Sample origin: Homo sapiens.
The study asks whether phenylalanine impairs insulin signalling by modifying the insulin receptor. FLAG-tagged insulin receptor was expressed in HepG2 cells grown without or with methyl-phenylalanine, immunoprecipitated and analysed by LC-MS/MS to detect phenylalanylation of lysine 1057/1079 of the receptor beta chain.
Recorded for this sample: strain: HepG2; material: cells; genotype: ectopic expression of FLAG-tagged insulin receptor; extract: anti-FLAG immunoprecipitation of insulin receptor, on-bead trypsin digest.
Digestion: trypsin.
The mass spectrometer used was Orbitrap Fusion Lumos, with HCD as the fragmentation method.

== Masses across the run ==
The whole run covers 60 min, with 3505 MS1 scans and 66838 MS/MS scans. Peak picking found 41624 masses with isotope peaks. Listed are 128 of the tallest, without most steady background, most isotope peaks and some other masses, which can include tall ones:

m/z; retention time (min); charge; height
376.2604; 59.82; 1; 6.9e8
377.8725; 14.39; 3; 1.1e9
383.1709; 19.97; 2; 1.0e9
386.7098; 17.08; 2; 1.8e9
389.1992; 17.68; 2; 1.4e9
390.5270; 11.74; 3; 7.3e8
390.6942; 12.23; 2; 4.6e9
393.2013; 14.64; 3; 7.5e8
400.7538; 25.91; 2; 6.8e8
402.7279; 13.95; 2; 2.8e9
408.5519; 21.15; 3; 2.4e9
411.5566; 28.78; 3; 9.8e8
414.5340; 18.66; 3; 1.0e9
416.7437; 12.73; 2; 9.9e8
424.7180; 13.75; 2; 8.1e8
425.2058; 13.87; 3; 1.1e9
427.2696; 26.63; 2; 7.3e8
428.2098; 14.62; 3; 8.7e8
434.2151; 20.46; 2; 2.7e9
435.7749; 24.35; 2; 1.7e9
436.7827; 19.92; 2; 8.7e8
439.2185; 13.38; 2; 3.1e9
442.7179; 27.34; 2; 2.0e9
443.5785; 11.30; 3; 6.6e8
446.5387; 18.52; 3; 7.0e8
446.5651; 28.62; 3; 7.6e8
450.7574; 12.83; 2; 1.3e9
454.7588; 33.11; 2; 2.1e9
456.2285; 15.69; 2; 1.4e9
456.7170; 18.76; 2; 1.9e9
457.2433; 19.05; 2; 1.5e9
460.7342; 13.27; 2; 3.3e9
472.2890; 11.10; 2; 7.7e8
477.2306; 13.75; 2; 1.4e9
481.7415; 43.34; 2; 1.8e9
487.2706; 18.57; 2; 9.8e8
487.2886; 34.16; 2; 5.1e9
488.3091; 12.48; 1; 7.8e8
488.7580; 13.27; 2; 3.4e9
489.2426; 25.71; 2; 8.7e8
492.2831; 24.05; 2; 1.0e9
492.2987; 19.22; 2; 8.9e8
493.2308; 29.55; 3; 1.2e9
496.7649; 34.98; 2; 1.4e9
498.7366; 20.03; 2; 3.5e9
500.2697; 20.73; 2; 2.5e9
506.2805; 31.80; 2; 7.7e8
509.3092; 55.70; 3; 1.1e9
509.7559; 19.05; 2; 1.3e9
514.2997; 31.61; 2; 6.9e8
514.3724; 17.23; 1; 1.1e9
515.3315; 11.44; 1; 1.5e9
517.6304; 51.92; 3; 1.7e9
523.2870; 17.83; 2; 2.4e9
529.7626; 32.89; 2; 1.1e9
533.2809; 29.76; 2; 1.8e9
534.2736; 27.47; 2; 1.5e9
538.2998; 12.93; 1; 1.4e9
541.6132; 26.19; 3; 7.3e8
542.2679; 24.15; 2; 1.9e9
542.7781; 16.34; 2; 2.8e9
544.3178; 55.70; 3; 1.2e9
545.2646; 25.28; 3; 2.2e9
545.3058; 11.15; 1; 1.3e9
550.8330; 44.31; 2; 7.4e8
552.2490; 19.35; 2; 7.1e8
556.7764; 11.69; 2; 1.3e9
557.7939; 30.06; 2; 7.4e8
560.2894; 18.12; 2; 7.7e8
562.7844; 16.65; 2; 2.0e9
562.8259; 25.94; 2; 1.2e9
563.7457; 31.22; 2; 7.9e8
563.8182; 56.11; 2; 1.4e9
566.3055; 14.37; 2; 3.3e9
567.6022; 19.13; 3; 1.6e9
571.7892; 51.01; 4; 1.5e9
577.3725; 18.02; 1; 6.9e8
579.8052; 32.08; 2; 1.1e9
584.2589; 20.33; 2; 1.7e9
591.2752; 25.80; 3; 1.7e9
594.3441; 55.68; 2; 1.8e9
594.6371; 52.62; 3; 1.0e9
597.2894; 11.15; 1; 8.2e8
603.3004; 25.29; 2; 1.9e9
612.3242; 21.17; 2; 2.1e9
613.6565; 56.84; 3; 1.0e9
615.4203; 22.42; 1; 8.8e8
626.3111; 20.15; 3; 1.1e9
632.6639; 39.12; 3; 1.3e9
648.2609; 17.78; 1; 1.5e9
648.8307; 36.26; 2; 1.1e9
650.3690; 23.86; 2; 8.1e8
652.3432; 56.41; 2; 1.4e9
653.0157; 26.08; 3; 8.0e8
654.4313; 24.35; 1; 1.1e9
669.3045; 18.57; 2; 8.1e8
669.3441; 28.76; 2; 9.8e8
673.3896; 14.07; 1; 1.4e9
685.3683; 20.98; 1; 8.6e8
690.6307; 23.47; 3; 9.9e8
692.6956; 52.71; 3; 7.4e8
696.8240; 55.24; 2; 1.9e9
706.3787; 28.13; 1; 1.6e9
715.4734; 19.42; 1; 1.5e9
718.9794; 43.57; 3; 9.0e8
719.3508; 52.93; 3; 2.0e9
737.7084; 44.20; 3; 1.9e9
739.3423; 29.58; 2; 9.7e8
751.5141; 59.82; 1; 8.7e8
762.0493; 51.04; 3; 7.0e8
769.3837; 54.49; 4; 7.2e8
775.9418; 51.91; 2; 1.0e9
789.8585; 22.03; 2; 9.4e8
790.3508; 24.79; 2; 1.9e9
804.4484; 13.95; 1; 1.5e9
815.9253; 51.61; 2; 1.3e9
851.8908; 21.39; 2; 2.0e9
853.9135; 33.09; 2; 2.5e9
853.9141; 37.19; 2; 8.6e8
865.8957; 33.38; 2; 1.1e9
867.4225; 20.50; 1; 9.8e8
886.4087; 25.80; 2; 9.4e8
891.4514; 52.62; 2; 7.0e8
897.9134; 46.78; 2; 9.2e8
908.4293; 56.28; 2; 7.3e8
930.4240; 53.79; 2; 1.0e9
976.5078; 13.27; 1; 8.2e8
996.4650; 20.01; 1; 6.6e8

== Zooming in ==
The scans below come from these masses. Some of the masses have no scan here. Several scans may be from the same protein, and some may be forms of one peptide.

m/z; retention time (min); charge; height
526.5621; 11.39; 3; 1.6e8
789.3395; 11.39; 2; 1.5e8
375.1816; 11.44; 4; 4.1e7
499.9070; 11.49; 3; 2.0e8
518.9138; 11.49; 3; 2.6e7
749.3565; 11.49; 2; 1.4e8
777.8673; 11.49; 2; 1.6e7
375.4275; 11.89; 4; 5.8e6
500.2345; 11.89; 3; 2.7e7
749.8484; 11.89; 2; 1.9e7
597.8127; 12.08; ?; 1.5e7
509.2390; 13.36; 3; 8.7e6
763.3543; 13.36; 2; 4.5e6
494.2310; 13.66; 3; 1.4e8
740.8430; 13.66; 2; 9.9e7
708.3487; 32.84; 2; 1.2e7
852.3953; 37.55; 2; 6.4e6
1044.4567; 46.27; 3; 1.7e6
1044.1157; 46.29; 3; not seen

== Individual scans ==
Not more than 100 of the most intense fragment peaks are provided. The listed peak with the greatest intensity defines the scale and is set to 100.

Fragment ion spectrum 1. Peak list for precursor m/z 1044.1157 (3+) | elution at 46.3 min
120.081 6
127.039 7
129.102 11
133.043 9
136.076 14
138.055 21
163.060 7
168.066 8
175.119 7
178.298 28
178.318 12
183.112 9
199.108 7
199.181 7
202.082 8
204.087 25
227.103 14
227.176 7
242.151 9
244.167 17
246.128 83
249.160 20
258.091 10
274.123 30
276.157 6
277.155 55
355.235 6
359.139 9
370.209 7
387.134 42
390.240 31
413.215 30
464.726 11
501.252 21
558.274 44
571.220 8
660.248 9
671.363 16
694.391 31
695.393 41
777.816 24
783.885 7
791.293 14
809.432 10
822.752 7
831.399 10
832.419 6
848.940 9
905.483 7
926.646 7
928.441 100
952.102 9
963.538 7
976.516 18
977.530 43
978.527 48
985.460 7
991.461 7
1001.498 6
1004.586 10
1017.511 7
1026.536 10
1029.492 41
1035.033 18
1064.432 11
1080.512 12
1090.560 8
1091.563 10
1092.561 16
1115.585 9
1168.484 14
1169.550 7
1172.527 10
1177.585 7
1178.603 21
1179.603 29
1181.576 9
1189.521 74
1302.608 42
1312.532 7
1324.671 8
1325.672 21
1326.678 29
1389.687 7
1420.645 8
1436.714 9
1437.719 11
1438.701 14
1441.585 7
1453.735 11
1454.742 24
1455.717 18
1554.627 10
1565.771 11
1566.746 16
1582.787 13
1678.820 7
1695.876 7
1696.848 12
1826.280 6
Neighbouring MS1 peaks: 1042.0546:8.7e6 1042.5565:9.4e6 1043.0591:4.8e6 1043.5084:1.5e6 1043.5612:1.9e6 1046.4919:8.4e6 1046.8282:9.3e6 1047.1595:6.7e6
Match: C[Carbamidomethyl]IPEC[Carbamidomethyl]PSGYTM[Oxidation]NSSNLLC[Carbamidomethyl]TPC[Carbamidomethyl]LGPC[Carbamidomethyl]PK isolated at M+1
Estimated confidence: leaning, 70%
Next best: C[Carbamidomethyl]IPEC[Carbamidomethyl]PSGYTM[Oxidation]N[Deamidated]SSNLLC[Carbamidomethyl]TPC[Carbamidomethyl]LGPC[Carbamidomethyl]PK (doubtful, 10%); C[Carbamidomethyl]IPEC[Carbamidomethyl]PSGYTM[Oxidation]NSSN[Deamidated]LLC[Carbamidomethyl]TPC[Carbamidomethyl]LGPC[Carbamidomethyl]PK (doubtful, 5%)
Fragment annotation, assuming the first:
y8: 928.441
a2: 246.128
y10: 1189.521
y5: 558.274
int PEC[Carbamidomethyl]: 387.134
y11: 1302.608
y9: 1029.492
b2: 274.123
y4: 501.252
y2: 244.167
y6: 671.363
Y immonium: 136.076
y8++: 464.726
b9: 1064.432
y1-H2O: 129.102
y7: 831.399
int C[Carbamidomethyl]TP: 359.139
a1: 133.043
b5: 660.248
int PEC[Carbamidomethyl]PS: 571.220

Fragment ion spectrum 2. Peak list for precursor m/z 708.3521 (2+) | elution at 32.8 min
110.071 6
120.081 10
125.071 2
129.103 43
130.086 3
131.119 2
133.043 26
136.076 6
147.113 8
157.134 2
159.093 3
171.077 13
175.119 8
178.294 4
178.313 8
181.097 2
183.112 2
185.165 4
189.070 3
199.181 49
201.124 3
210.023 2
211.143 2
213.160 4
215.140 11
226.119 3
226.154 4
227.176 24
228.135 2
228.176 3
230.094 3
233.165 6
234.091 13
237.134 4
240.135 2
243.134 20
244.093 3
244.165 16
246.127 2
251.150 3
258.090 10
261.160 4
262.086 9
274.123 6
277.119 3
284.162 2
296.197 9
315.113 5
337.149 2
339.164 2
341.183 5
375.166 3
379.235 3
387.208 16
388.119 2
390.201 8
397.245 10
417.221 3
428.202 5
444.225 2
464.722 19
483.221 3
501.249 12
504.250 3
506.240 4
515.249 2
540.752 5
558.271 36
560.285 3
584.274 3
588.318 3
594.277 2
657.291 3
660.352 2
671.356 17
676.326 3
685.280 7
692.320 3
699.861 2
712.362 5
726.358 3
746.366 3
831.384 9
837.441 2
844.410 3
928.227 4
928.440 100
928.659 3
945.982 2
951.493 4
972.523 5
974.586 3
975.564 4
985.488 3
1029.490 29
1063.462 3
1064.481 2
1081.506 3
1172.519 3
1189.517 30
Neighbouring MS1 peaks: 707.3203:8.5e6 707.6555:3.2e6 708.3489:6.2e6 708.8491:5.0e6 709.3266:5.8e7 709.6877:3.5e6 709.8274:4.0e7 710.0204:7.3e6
Match: LLC[Carbamidomethyl]TPC[Carbamidomethyl]LGPC[Carbamidomethyl]PK
Estimated confidence: fairly confident, 90%
Fragment annotation:
y8: 928.440
a2: 199.181
y1-H2O: 129.103
y5: 558.271
y10: 1189.517
y9: 1029.490
C(cam) immonium: 133.043
b2: 227.176
y8++: 464.722
y6: 671.356
b3: 387.208
y2: 244.165
int C[Carbamidomethyl]T-CO: 234.091
y4: 501.249
int PC[Carbamidomethyl]: 258.090
int C[Carbamidomethyl]T: 262.086
y7: 831.384
y1: 147.113
int PC[Carbamidomethyl]LGPC[Carbamidomethyl]: 685.280
int LC[Carbamidomethyl]: 274.123
int GPC[Carbamidomethyl]: 315.113
y2-H2O: 226.154
y9-H2O++: 506.240
b10: 1172.519
y1-NH3: 130.086
int PC[Carbamidomethyl]-CO: 230.094
y9++: 515.249
int LC[Carbamidomethyl]-CO: 246.127

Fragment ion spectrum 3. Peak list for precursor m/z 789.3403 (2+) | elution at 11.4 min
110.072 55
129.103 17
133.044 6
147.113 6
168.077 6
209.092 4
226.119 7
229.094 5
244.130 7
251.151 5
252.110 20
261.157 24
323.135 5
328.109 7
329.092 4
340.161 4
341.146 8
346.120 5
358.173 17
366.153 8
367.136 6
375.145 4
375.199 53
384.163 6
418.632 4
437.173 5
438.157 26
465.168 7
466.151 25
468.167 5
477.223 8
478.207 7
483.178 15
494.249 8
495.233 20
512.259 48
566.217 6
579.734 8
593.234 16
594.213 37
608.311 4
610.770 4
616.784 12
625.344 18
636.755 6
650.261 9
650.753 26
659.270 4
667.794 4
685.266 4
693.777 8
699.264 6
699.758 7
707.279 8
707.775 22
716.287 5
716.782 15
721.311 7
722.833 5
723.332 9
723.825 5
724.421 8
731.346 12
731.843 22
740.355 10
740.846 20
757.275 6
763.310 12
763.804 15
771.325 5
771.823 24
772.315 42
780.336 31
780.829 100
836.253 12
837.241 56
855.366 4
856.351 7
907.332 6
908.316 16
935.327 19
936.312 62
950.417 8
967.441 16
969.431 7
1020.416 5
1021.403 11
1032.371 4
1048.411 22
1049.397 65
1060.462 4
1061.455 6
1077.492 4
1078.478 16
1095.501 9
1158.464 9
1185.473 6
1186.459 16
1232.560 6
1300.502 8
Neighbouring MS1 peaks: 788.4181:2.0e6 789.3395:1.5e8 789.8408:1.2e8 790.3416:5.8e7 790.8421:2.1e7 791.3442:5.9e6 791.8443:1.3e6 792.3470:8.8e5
Match: QGC[Carbamidomethyl]HQY[Phospho]VIHNNK
Estimated confidence: confident, 99%
Fragment annotation:
precursor-NH3++: 780.829
b8-NH3: 1049.397
b7-NH3: 936.312
b6-NH3: 837.241
H immonium: 110.072
y3: 375.199
y4: 512.259
b5-NH3: 594.213
precursor-H2O++: 780.336
b10-NH3++: 650.753
b4-NH3: 466.151
y2: 261.157
b11-NH3++: 707.775
b8-H2O: 1048.411
y4-NH3: 495.233
int HN: 252.110
b7-H2O: 935.327
y5: 625.344
y3-NH3: 358.173
y1-H2O: 129.103
y8-NH3: 1078.478
y7: 967.441
b9-NH3: 1186.459
b4: 483.178
y9++: 616.784
b6-H2O: 836.253
precursor-H3PO4++: 740.355
b10-H2O++: 650.261
y8: 1095.501
int HNN: 366.153
y7-NH3: 950.417
y4-H2O: 494.249
b11-H2O++: 707.279
b10-NH3: 1300.502
y2-NH3: 244.130
b4-H2O: 465.168
b3-H2O: 328.109
b9-H2O: 1185.473
y9: 1232.560
b2-H2O: 168.077
y1: 147.113
C(cam) immonium: 133.044
b3: 346.120
b11++: 716.287
int IH: 251.151
int NN: 229.094
b7-H2O++: 468.167
b3-NH3: 329.092
y5-NH3: 608.311
b10++: 659.270
b6-H2O++: 418.632

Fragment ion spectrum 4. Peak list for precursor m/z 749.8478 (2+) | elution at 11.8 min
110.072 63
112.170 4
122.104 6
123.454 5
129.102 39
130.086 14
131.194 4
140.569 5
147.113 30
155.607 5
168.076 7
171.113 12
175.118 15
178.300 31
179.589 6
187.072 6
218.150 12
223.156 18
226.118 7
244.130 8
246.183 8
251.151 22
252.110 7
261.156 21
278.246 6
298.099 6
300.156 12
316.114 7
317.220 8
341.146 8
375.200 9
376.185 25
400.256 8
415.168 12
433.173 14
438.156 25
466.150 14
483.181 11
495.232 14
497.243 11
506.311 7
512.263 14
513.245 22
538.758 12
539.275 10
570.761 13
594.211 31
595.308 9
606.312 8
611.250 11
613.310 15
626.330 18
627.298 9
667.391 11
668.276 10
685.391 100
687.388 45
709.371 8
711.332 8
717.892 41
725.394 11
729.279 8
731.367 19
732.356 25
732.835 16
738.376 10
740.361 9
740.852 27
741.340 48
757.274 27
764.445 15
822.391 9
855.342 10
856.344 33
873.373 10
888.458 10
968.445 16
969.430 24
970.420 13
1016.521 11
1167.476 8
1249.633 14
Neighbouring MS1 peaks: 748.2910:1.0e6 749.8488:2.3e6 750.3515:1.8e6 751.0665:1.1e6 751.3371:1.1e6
Against scan 3, the neutral mass is about 78.98 Da lighter. The peaks in common include that scan's b4, y1 and y2. Shifted by that mass: that scan's y7 to 888.458, y8 to 1016.521.
Match: QGC[Carbamidomethyl]HQYVIHN[Deamidated]NK
Estimated confidence: fairly confident, 95%
Fragment annotation:
H immonium: 110.072
precursor-NH3++: 741.340
y1-H2O: 129.102
b7-NH3: 856.344
b5-NH3: 594.211
y1: 147.113
precursor-H2O++: 740.852
b6-NH3: 757.274
y3: 376.185
b8-NH3: 969.430
y4: 513.245
y2: 261.156
y5: 626.330
b8-H2O: 968.445
b4-NH3: 466.150
y1-NH3: 130.086
y4-H2O: 495.232
b4: 483.181
y8: 1016.521
y6: 725.394
b11-NH3++: 668.276
y7: 888.458
b7: 873.373
y2-NH3: 244.130
b2-H2O: 168.076

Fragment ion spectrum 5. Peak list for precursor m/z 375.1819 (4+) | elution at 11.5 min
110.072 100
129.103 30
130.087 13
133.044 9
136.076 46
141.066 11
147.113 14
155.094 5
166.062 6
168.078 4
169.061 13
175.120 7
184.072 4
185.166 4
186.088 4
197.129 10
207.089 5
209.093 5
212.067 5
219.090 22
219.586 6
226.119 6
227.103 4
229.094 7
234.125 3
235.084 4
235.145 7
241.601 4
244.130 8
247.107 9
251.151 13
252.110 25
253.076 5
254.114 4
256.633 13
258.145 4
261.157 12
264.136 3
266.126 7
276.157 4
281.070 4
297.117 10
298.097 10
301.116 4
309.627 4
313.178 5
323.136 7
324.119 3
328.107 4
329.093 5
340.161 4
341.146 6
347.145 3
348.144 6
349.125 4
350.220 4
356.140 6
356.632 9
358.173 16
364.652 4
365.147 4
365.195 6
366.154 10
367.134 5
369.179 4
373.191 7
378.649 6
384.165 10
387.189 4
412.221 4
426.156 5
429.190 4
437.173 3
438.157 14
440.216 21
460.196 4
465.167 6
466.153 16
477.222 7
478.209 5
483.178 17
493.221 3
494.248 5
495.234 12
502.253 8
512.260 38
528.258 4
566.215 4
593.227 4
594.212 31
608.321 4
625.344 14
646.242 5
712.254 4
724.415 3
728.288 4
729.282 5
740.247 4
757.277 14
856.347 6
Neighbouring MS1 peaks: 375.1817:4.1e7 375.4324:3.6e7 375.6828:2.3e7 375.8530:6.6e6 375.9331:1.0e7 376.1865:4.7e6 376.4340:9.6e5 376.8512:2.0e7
Compared with scan 4, the neutral mass is about 0.98 Da lighter. Shared peaks include that scan's b4, y1 and y2. Shifted by that mass: scan 4's y4 to 512.260, y5 to 625.344, y6 to 724.415.
Match: QGC[Carbamidomethyl]HQYVIHNNK
Estimated confidence: confident, 99%
Fragment annotation:
H immonium: 110.072
Y immonium: 136.076
y4: 512.260
b5-NH3: 594.212
y1-H2O: 129.103
int HN: 252.110
b4: 483.178
y3-NH3: 358.173
b4-NH3: 466.153
b6-NH3: 757.277
y1: 147.113
y5: 625.344
int IH: 251.151
y4++: 256.633
y1-NH3: 130.087
b2-NH3: 169.061
y4-NH3: 495.234
y2: 261.157
int HNN: 366.154
b5-H2O++: 297.117
int C[Carbamidomethyl]H: 298.097
C(cam) immonium: 133.044
y2-NH3: 244.130
int HQ: 266.126
int NN: 229.094
b6-H2O++: 378.649
b7-NH3: 856.347
int IHN: 365.195
b4-H2O: 465.167
int C[Carbamidomethyl]HQ: 426.156
b3-NH3: 329.093
y4-H2O: 494.248
y5++: 313.178
int HQY: 429.190
b2-H2O: 168.078
b3-H2O: 328.107
y5-NH3: 608.321
int VIH: 350.220
b5-H2O: 593.227
b2: 186.088
int HQYV: 528.258
y6: 724.415

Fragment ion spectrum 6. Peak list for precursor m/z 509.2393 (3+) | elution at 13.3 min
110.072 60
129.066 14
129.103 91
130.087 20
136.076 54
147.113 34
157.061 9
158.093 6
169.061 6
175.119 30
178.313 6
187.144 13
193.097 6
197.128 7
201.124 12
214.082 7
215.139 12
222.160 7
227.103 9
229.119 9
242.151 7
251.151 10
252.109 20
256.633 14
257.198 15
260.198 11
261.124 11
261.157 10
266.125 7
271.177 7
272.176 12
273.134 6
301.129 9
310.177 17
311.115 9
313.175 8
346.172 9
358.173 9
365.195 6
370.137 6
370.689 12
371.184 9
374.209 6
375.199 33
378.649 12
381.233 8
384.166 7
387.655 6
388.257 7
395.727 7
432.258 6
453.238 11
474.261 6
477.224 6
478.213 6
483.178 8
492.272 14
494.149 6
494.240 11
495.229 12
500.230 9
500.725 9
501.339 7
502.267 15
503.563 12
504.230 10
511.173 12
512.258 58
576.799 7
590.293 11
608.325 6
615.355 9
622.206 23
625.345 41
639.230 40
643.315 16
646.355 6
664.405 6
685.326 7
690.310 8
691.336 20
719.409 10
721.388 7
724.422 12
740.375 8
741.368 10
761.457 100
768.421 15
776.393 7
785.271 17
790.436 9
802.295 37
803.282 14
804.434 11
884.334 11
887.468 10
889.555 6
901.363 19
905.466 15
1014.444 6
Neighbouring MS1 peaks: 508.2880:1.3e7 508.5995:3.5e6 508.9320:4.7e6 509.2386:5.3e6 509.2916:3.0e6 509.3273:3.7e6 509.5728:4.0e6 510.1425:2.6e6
Compared with scan 5, the neutral mass is about 28.00 Da heavier. The peaks in common include that scan's y1, y2, y4, y4++, y5 and y5++. Moved by the same mass: scan 5's b2 to 214.082, b4 to 511.173.
Match: [Formyl]-QGC[Carbamidomethyl]HQYVIHNNK
Estimated confidence: fairly confident, 90%
Fragment annotation:
y1-H2O: 129.103
H immonium: 110.072
y4: 512.258
Y immonium: 136.076
y5: 625.345
b5: 639.230
b6: 802.295
y1: 147.113
y3: 375.199
b5-NH3: 622.206
int HN: 252.109
y1-NH3: 130.087
b7: 901.363
b6-NH3: 785.271
a1: 129.066
y4++: 256.633
b4: 511.173
y4-NH3: 495.229
precursor-NH3+++: 503.563
b7-NH3: 884.334
y2: 261.157
int IH: 251.151
y7: 887.468
b1: 157.061
b5-H2O++: 311.115
y3-NH3: 358.173
a4: 483.178
y5++: 313.175
y9++: 576.799
int HQ: 266.125
b2: 214.082
y11++: 685.326
int IHN: 365.195
b4-NH3: 494.149
b8: 1014.444

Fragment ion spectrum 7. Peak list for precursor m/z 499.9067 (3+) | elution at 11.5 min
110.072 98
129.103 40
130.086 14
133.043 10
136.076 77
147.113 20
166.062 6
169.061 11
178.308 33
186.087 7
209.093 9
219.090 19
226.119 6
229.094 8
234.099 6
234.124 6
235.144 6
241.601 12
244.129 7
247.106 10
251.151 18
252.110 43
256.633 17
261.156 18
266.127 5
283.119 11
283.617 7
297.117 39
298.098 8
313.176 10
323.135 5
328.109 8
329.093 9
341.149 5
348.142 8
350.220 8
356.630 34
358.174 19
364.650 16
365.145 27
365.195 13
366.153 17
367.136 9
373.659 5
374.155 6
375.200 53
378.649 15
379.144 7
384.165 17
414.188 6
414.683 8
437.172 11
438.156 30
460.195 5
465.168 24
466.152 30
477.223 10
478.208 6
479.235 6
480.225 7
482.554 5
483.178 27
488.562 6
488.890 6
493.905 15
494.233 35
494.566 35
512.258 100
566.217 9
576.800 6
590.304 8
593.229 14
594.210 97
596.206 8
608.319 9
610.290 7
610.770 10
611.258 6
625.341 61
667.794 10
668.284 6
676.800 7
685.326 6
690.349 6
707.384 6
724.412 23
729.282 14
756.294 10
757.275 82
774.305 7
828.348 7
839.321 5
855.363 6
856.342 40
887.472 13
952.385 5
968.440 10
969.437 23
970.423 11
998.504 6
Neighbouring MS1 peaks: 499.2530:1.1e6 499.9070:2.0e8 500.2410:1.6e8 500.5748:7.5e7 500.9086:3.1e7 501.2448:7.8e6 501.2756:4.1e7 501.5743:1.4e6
Same neutral mass as scan 5, at another charge and at about the same time. Recurring here: that scan's b4, y1, y2, y4, y4++, y5, y5++ and y6.
Match: QGC[Carbamidomethyl]HQYVIHNNK
Estimated confidence: confident, 99%
Fragment annotation:
y4: 512.258
H immonium: 110.072
b5-NH3: 594.210
b6-NH3: 757.275
Y immonium: 136.076
y5: 625.341
y3: 375.200
int HN: 252.110
y1-H2O: 129.103
b7-NH3: 856.342
b5-H2O++: 297.117
precursor-NH3+++ M+1: 494.566
precursor-NH3+++: 494.233
b4-NH3: 466.152
b4: 483.178
b4-H2O: 465.168
y6: 724.412
y1: 147.113
y3-NH3: 358.174
int IH: 251.151
y2: 261.156
y4++: 256.633
int HNN: 366.153
precursor-H2O+++: 493.905
b6-H2O++: 378.649
y1-NH3: 130.086
b5-H2O: 593.229
y7: 887.472
int IHN: 365.195
b2-NH3: 169.061
b6-H2O: 756.294
y5++: 313.176
b8-H2O: 968.440
C(cam) immonium: 133.043
b11-NH3++: 667.794
b10-NH3++: 610.770
b3-NH3: 329.093
y5-NH3: 608.319
int VIH: 350.220
int C[Carbamidomethyl]H: 298.098
b3-H2O: 328.109
int NN: 229.094
y2-NH3: 244.129
b6-NH3++: 379.144
b2: 186.087
b6: 774.305
b7-H2O: 855.363
int IHNN: 479.235
y8-NH3: 998.504
y11++: 685.326
y6-NH3: 707.384
y9++: 576.800
int HQ: 266.127

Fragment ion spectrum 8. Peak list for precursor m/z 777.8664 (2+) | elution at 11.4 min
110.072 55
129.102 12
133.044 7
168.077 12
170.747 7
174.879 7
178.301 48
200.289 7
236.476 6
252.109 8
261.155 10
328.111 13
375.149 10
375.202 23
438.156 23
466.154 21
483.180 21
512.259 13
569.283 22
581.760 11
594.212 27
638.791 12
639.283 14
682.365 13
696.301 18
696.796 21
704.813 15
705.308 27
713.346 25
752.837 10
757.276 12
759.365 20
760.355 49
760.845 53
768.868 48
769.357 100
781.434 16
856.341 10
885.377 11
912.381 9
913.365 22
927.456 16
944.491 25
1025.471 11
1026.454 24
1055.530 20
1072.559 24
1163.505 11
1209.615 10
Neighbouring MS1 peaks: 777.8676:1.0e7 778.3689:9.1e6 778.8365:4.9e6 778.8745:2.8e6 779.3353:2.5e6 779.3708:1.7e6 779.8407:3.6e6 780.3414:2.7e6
Match: QGC[Carbamidomethyl]HQYVIH[Carbamidomethyl]NNK
Estimated confidence: doubtful, 35%
Fragment annotation:
precursor-NH3++: 769.357
H immonium: 110.072
precursor-H2O++: 768.868
b5-NH3: 594.212
y7: 944.491
y8: 1072.559
y3: 375.202
y4: 569.283
b4-NH3: 466.154
b4: 483.180
y8-NH3: 1055.530
b11-NH3++: 696.301
y6: 781.434
y7-NH3: 927.456
b11++: 704.813
b10-NH3++: 639.283
y5: 682.365
b3-H2O: 328.111
b2-H2O: 168.077
b10-H2O++: 638.791
y1-H2O: 129.102
b6-NH3: 757.276
b9-NH3: 1163.505
b9-H2O++: 581.760
b7-NH3: 856.341
y2: 261.155
y9: 1209.615
C(cam) immonium: 133.044

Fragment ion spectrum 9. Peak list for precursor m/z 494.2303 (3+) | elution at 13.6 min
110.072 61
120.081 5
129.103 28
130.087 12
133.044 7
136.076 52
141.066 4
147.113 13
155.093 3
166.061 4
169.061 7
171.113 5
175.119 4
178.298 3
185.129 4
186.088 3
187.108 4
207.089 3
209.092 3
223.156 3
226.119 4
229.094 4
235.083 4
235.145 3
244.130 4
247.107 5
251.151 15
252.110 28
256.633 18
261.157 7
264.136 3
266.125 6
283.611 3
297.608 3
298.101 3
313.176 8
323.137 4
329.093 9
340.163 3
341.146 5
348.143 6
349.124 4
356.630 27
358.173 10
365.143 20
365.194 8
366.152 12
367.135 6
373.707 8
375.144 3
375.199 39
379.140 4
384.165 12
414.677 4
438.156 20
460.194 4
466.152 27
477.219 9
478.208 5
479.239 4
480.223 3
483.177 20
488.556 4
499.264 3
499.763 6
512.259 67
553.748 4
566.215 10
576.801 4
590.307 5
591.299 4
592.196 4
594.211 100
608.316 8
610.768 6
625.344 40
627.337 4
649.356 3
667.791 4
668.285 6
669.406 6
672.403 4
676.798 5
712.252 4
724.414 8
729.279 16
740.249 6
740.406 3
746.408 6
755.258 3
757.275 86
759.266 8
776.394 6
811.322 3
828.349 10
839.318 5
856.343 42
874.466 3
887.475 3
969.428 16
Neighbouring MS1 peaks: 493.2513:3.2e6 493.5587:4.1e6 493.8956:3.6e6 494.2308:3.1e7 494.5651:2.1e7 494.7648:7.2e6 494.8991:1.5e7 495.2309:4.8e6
Relative to scan 7, this peptide measures about 17.03 Da lighter. Shared peaks include that scan's y3, y4, y4++, y5, y5++, y6, y7 and y9++. Moved by the same mass: scan 7's b2 to 169.061, b4 to 466.152, b6 to 757.275.
Match: [Gln->pyro-Glu]-QGC[Carbamidomethyl]HQYVIHNNK
Estimated confidence: confident, 99%
Fragment annotation:
b5: 594.211
b6: 757.275
y4: 512.259
H immonium: 110.072
Y immonium: 136.076
b7: 856.343
y5: 625.344
y3: 375.199
y1-H2O: 129.103
int HN: 252.110
b4: 466.152
int GC[Carbamidomethyl]HQ: 483.177
a4: 438.156
y4++: 256.633
a6: 729.279
b8: 969.428
int IH: 251.151
y1: 147.113
y1-NH3: 130.087
int HNN: 366.152
a5: 566.215
y3-NH3: 358.173
a7: 828.349
b3: 329.093
y5++: 313.176
y6: 724.414
y5-NH3: 608.316
int IHN: 365.194
b2: 169.061
y2: 261.157
C(cam) immonium: 133.044
b6-NH3: 740.249
b10++: 610.768
int HQ: 266.125
y8-NH3++: 499.763
b7-NH3: 839.318
b9++: 553.748
y2-NH3: 244.130
int IHNN: 479.239
a2: 141.066
precursor-NH3+++: 488.556
b11++: 667.791
int NN: 229.094
y9++: 576.801
b6++: 379.140
int IH-CO: 223.156
b5++: 297.608
y7: 887.475

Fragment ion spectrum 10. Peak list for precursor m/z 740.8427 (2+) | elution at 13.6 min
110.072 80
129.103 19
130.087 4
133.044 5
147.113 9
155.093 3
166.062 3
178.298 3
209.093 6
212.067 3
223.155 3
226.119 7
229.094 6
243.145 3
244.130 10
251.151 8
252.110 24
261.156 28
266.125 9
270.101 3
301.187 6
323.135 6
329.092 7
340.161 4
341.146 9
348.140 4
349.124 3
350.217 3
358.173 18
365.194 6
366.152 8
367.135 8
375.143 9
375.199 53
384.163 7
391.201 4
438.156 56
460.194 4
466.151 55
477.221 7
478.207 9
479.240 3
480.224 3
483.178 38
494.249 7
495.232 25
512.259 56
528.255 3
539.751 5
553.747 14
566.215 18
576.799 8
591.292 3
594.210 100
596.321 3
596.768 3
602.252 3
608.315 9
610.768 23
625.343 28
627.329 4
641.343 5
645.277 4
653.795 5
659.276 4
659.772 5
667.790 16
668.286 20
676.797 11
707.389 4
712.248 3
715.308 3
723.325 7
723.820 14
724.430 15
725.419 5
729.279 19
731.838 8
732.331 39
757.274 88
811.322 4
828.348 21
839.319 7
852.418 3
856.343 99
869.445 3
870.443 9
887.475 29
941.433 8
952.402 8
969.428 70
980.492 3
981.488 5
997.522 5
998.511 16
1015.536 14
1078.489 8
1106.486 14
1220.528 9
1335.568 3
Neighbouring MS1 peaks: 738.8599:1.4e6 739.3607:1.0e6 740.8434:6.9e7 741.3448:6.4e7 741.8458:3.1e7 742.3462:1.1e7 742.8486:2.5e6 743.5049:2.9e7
Same neutral mass as scan 9, at another charge and at about the same time. Shared peaks include that scan's b11++, y1, y2, y3, y4, y5, y7 and y9++.
Match: [Gln->pyro-Glu]-QGC[Carbamidomethyl]HQYVIHNNK
Estimated confidence: confident, 99%
Fragment annotation:
b5: 594.210
b7: 856.343
b6: 757.274
H immonium: 110.072
b8: 969.428
y4: 512.259
a4: 438.156
b4: 466.151
y3: 375.199
precursor-NH3++: 732.331
int GC[Carbamidomethyl]HQ: 483.178
y7: 887.475
y2: 261.156
y5: 625.343
y4-NH3: 495.232
int HN: 252.110
b10++: 610.768
a7: 828.348
b11++ M+1: 668.286
a6: 729.279
y1-H2O: 129.103
y3-NH3: 358.173
a5: 566.215
b11++: 667.790
y8-NH3: 998.511
b9++: 553.747
b9: 1106.486
y8: 1015.536
y2-NH3: 244.130
y7-NH3: 870.443
y5-NH3: 608.315
b10: 1220.528
int HQ: 266.125
y1: 147.113
precursor-H2O++: 731.838
b8-NH3: 952.402
a9: 1078.489
y9++: 576.799
int HNN: 366.152
a8: 941.433
int IH: 251.151
y4-H2O: 494.249
b7-NH3: 839.319
b3: 329.092
int NN: 229.094
int IHN: 365.194
b11-NH3++ M+1: 659.772
C(cam) immonium: 133.044
int QYV: 391.201
y6-NH3: 707.389
b11-NH3++: 659.276
y1-NH3: 130.087
int VIH: 350.217
y2-H2O: 243.145
int HQYV: 528.255
b10-NH3++: 602.252
int IHNN: 479.240
int IH-CO: 223.155

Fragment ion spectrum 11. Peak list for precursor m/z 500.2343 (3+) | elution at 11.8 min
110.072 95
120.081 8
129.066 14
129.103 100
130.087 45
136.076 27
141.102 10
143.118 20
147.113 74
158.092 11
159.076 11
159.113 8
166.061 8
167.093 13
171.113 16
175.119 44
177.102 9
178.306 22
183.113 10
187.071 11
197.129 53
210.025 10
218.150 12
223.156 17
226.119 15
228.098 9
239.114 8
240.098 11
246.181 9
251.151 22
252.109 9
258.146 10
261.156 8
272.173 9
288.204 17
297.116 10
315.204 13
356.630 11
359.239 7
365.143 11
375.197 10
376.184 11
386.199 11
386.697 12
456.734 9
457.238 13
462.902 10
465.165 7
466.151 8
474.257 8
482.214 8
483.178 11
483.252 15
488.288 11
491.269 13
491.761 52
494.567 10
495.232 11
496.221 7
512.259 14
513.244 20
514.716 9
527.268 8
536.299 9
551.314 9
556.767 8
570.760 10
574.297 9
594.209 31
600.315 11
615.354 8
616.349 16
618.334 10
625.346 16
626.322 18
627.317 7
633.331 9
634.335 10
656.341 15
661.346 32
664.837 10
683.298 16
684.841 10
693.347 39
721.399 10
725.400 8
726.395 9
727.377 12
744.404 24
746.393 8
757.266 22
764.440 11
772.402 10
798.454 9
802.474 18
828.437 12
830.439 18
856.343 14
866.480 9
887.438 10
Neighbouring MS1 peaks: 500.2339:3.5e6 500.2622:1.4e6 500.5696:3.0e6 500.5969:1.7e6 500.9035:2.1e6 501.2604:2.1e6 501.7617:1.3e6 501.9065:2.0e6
The same neutral mass as scan 4, in a different charge state and at about the same time. Recurring here: that scan's b4, y1, y2, y3, y4, y5 and y6.
Match: QGC[Carbamidomethyl]HQYVIHN[Deamidated]NK
Estimated confidence: leaning, 65%
Next best: QGC[Carbamidomethyl]HQYVIHNN[Deamidated]K (doubtful, 25%)
Fragment annotation, assuming the first:
y1-H2O: 129.103
H immonium: 110.072
y1: 147.113
y1-NH3: 130.087
b5-NH3: 594.209
Y immonium: 136.076
y4: 513.244
y5: 626.322
b7-NH3: 856.343
b4: 483.178
a2: 158.092
y4-H2O: 495.232
y3: 376.184
b5-H2O++: 297.116
b4-NH3: 466.151
y6: 725.400
y2: 261.156
b4-H2O: 465.165
y4-NH3: 496.221

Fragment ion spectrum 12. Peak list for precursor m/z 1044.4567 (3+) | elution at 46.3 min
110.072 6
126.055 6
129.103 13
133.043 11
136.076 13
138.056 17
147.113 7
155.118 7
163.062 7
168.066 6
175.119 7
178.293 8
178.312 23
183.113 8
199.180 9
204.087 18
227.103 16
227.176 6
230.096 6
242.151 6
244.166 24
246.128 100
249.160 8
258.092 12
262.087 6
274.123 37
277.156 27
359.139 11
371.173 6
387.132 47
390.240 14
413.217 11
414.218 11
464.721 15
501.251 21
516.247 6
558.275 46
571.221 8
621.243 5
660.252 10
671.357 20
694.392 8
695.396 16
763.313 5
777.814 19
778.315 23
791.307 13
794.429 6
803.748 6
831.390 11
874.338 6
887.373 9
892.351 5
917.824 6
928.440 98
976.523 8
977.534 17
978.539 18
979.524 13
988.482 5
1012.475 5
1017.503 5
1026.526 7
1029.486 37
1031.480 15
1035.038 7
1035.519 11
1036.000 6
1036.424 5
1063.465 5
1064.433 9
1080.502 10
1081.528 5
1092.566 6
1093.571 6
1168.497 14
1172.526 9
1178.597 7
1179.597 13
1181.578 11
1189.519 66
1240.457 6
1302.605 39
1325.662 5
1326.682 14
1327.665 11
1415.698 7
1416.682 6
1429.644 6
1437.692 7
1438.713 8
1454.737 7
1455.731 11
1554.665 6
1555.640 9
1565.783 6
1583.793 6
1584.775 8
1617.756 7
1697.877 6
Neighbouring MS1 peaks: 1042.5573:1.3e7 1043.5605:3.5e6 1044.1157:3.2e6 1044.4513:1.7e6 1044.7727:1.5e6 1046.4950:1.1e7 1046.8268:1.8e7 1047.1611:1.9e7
Match: C[Carbamidomethyl]IPEC[Carbamidomethyl]PSGYTM[Oxidation]NSSNLLC[Carbamidomethyl]TPC[Carbamidomethyl]LGPC[Carbamidomethyl]PK isolated at M+2
Estimated confidence: fairly confident, 85%
Next best: C[Carbamidomethyl]IPEC[Carbamidomethyl]PSGYTM[Oxidation]NSSN[Deamidated]LLC[Carbamidomethyl]TPC[Carbamidomethyl]LGPC[Carbamidomethyl]PK isolated at M+1 (doubtful, 10%)
Fragment annotation, assuming the first:
a2: 246.128
y8: 928.440
y10: 1189.519
int PEC[Carbamidomethyl]: 387.132
y5: 558.275
y11: 1302.605
y9: 1029.486
b2: 274.123
y2: 244.166
y4: 501.251
y6: 671.357
int PE: 227.103
y8++: 464.721
Y immonium: 136.076
y1-H2O: 129.103
int C[Carbamidomethyl]P: 258.092
a1: 133.043
y7: 831.390
int C[Carbamidomethyl]TP: 359.139
b5: 660.252
b9: 1064.433
int LL-CO: 199.180
int PEC[Carbamidomethyl]PS: 571.221
y1: 147.113
y12: 1415.698
int LL: 227.176
int C[Carbamidomethyl]P-CO: 230.096
b3: 371.173
int M[Oxidation]N: 262.087
a9: 1036.424
y9-NH3: 1012.475

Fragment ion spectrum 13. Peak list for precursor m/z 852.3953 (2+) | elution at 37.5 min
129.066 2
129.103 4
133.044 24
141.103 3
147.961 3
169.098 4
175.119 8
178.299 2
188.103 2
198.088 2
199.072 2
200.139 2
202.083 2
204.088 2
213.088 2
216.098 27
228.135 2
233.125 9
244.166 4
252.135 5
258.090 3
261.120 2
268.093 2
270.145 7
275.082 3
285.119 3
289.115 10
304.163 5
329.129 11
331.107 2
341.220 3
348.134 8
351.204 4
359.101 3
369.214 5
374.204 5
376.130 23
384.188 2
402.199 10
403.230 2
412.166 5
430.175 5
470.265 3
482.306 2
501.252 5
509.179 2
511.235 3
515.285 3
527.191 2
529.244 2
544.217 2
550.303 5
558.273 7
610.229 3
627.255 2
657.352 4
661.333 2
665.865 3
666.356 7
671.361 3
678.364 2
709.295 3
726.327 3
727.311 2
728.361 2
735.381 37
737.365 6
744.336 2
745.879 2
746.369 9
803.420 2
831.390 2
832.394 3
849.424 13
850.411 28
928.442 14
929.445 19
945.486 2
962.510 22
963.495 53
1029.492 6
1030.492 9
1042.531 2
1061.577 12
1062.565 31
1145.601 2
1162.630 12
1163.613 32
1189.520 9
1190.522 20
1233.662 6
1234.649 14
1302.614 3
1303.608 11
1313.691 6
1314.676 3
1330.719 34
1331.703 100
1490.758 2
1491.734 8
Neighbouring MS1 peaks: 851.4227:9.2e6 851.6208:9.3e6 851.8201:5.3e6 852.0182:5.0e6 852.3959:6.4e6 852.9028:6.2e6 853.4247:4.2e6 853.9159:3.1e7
Relative to scan 2, this peptide measures about 288.09 Da heavier. The peaks in common include scan 2's y2, y4, y5, y6, y7, y8, y9 and y10.
Match: SSNLLC[Carbamidomethyl]TPC[Carbamidomethyl]LGPC[Carbamidomethyl]PK
Estimated confidence: fairly confident, 90%
Fragment annotation:
C(cam) immonium: 133.044
y8: 928.442
b4: 402.199
b3: 289.115
y10: 1189.520
y5: 558.273
y9: 1029.492
a4: 374.204
y4: 501.252
y1-H2O: 129.103
y2: 244.166
y11: 1302.614
y6: 671.361
b5: 515.285
y7: 831.390
b4-H2O: 384.188
a3: 261.120

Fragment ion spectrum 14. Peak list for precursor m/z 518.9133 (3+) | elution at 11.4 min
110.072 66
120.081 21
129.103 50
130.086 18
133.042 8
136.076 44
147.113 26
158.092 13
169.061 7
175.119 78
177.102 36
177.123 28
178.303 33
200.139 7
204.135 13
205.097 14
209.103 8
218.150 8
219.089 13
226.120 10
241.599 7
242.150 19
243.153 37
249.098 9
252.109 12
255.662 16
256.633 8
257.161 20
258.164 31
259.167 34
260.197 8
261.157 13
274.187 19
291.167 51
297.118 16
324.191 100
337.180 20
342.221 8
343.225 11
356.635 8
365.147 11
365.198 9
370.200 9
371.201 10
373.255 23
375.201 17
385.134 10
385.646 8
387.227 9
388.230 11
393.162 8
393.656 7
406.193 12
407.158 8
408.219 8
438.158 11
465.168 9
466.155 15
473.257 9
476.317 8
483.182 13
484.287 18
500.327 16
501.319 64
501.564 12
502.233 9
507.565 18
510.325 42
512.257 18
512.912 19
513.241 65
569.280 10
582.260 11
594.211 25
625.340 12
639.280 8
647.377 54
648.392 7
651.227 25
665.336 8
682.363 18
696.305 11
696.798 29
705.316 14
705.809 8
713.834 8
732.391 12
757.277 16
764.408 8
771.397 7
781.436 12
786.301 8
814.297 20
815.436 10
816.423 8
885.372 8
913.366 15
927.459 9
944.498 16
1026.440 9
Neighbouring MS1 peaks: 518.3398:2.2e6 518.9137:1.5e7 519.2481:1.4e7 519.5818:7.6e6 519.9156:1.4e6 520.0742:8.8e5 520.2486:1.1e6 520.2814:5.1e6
Match: none found

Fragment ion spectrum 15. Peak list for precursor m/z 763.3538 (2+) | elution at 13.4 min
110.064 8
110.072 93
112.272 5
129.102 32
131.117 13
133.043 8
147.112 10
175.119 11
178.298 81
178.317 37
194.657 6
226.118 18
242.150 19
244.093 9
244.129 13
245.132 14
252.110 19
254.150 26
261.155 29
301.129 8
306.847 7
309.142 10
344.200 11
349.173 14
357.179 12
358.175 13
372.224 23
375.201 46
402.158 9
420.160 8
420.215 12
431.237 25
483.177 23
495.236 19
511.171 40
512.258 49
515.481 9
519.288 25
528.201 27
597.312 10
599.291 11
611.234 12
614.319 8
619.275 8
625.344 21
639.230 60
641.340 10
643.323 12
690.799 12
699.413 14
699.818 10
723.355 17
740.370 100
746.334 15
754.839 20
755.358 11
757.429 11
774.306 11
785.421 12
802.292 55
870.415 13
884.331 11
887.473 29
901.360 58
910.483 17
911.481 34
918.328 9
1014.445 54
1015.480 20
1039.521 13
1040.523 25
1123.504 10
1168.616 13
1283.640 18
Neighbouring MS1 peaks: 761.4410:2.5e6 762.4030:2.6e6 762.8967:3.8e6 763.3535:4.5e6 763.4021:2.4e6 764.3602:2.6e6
Same neutral mass as scan 6, in a different charge state and at about the same time. Recurring here: scan 6's b7, b8, y1, y2, y3, y4, y5 and y7.
Match: [Formyl]-QGC[Carbamidomethyl]HQYVIHNNK
Estimated confidence: fairly confident, 90%
Fragment annotation:
H immonium: 110.072
b5: 639.230
b7: 901.360
b6: 802.292
b8: 1014.445
y4: 512.258
y3: 375.201
b4: 511.171
y1-H2O: 129.102
y7: 887.473
y2: 261.155
a4: 483.177
y5: 625.344
precursor-NH3++: 754.839
y4-NH3: 495.236
y2-NH3: 244.129
y3-NH3: 358.175
a5: 611.234
b7-NH3: 884.331
y1: 147.112
C(cam) immonium: 133.043

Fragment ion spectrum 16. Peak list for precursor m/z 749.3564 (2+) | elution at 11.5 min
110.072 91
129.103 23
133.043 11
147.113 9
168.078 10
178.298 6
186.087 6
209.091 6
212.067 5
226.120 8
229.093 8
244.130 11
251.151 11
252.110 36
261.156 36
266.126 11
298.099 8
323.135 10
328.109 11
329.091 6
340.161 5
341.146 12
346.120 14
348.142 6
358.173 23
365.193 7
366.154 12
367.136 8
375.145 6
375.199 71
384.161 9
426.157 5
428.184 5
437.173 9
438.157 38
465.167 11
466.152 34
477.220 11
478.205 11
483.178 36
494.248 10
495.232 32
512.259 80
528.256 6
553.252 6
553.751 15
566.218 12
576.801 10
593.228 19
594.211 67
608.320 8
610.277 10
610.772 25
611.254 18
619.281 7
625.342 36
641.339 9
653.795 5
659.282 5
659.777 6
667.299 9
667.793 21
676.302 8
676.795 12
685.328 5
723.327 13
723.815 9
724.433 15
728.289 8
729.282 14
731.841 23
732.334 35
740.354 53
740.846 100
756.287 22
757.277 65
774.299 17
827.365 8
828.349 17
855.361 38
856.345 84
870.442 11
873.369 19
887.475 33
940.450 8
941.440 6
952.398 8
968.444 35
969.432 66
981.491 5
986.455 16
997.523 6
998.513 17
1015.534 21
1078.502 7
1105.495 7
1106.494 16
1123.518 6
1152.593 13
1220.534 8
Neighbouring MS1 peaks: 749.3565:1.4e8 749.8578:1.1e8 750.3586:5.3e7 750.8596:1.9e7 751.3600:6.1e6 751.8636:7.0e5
Same neutral mass as scan 7, at another charge and at about the same time. The peaks in common include that scan's y1, y2, y3, y4, y5, y7, y9++ and y11++.
Match: QGC[Carbamidomethyl]HQYVIHNNK
Estimated confidence: confident, 99%
Fragment annotation:
precursor-NH3++: 740.846
H immonium: 110.072
b7-NH3: 856.345
y4: 512.259
y3: 375.199
b5-NH3: 594.211
b8-NH3: 969.432
b6-NH3: 757.277
precursor-H2O++: 740.354
b7-H2O: 855.361
int HN: 252.110
b4: 483.178
y5: 625.342
y2: 261.156
b8-H2O: 968.444
b4-NH3: 466.152
y7: 887.475
y4-NH3: 495.232
b10-NH3++: 610.772
y3-NH3: 358.173
y1-H2O: 129.103
b6-H2O: 756.287
b11-NH3++: 667.793
y8: 1015.534
b5-H2O: 593.228
b7: 873.369
b6: 774.299
y8-NH3: 998.513
b8: 986.455
b9-NH3: 1106.494
b9-NH3++: 553.751
b3: 346.120
y9: 1152.593
int HNN: 366.154
int HQ: 266.126
y2-NH3: 244.130
int IH: 251.151
b4-H2O: 465.167
b3-H2O: 328.109
C(cam) immonium: 133.043
y7-NH3: 870.442
b10-H2O++: 610.277
b2-H2O: 168.078
y4-H2O: 494.248
y9++: 576.801
b11-H2O++: 667.299
y1: 147.113
y5-NH3: 608.320
int NN: 229.093
b10-NH3: 1220.534
b11++: 676.302
int C[Carbamidomethyl]H: 298.099
b9-H2O: 1105.495
int IHN: 365.193
b10++: 619.281
b9-H2O++: 553.252
b9: 1123.518
b3-NH3: 329.091
b2: 186.087
int HQYV: 528.256
int C[Carbamidomethyl]HQ: 426.157
y11++: 685.328
b7-H2O++: 428.184

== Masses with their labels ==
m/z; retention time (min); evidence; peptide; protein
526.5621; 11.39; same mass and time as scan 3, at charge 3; QGC[Carbamidomethyl]HQY[Phospho]VIHNNK; INSR
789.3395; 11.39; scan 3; QGC[Carbamidomethyl]HQY[Phospho]VIHNNK; INSR
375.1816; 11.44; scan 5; QGC[Carbamidomethyl]HQYVIHNNK; INSR
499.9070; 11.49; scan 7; QGC[Carbamidomethyl]HQYVIHNNK; INSR
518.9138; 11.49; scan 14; unknown; -
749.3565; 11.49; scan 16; QGC[Carbamidomethyl]HQYVIHNNK; INSR
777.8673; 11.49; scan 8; QGC[Carbamidomethyl]HQYVIH[Carbamidomethyl]NNK (only a guess); INSR, if the peptide is right
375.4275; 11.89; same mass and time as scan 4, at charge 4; QGC[Carbamidomethyl]HQYVIHN[Deamidated]NK; INSR
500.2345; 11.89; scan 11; QGC[Carbamidomethyl]HQYVIHN[Deamidated]NK (site uncertain); INSR
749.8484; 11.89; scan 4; QGC[Carbamidomethyl]HQYVIHN[Deamidated]NK; INSR
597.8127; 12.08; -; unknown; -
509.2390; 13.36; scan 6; [Formyl]-QGC[Carbamidomethyl]HQYVIHNNK; INSR
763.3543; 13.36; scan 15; [Formyl]-QGC[Carbamidomethyl]HQYVIHNNK; INSR
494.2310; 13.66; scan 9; [Gln->pyro-Glu]-QGC[Carbamidomethyl]HQYVIHNNK; INSR
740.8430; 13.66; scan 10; [Gln->pyro-Glu]-QGC[Carbamidomethyl]HQYVIHNNK; INSR
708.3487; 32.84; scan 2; LLC[Carbamidomethyl]TPC[Carbamidomethyl]LGPC[Carbamidomethyl]PK; INSR
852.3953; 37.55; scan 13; SSNLLC[Carbamidomethyl]TPC[Carbamidomethyl]LGPC[Carbamidomethyl]PK; INSR
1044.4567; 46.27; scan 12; C[Carbamidomethyl]IPEC[Carbamidomethyl]PSGYTM[Oxidation]NSSNLLC[Carbamidomethyl]TPC[Carbamidomethyl]LGPC[Carbamidomethyl]PK isolated at M+2; INSR
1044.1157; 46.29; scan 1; C[Carbamidomethyl]IPEC[Carbamidomethyl]PSGYTM[Oxidation]NSSNLLC[Carbamidomethyl]TPC[Carbamidomethyl]LGPC[Carbamidomethyl]PK isolated at M+1 (uncertain); INSR

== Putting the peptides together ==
- Scans 1, 2, 3, 4, 5, 6, 7, 9, 10, 11, 12, 13, 15 and 16: 4 peptides of Insulin receptor (INSR, P06213). These scans cover residues 299-337 of its 1382 residues. Scan 8 may belong here too.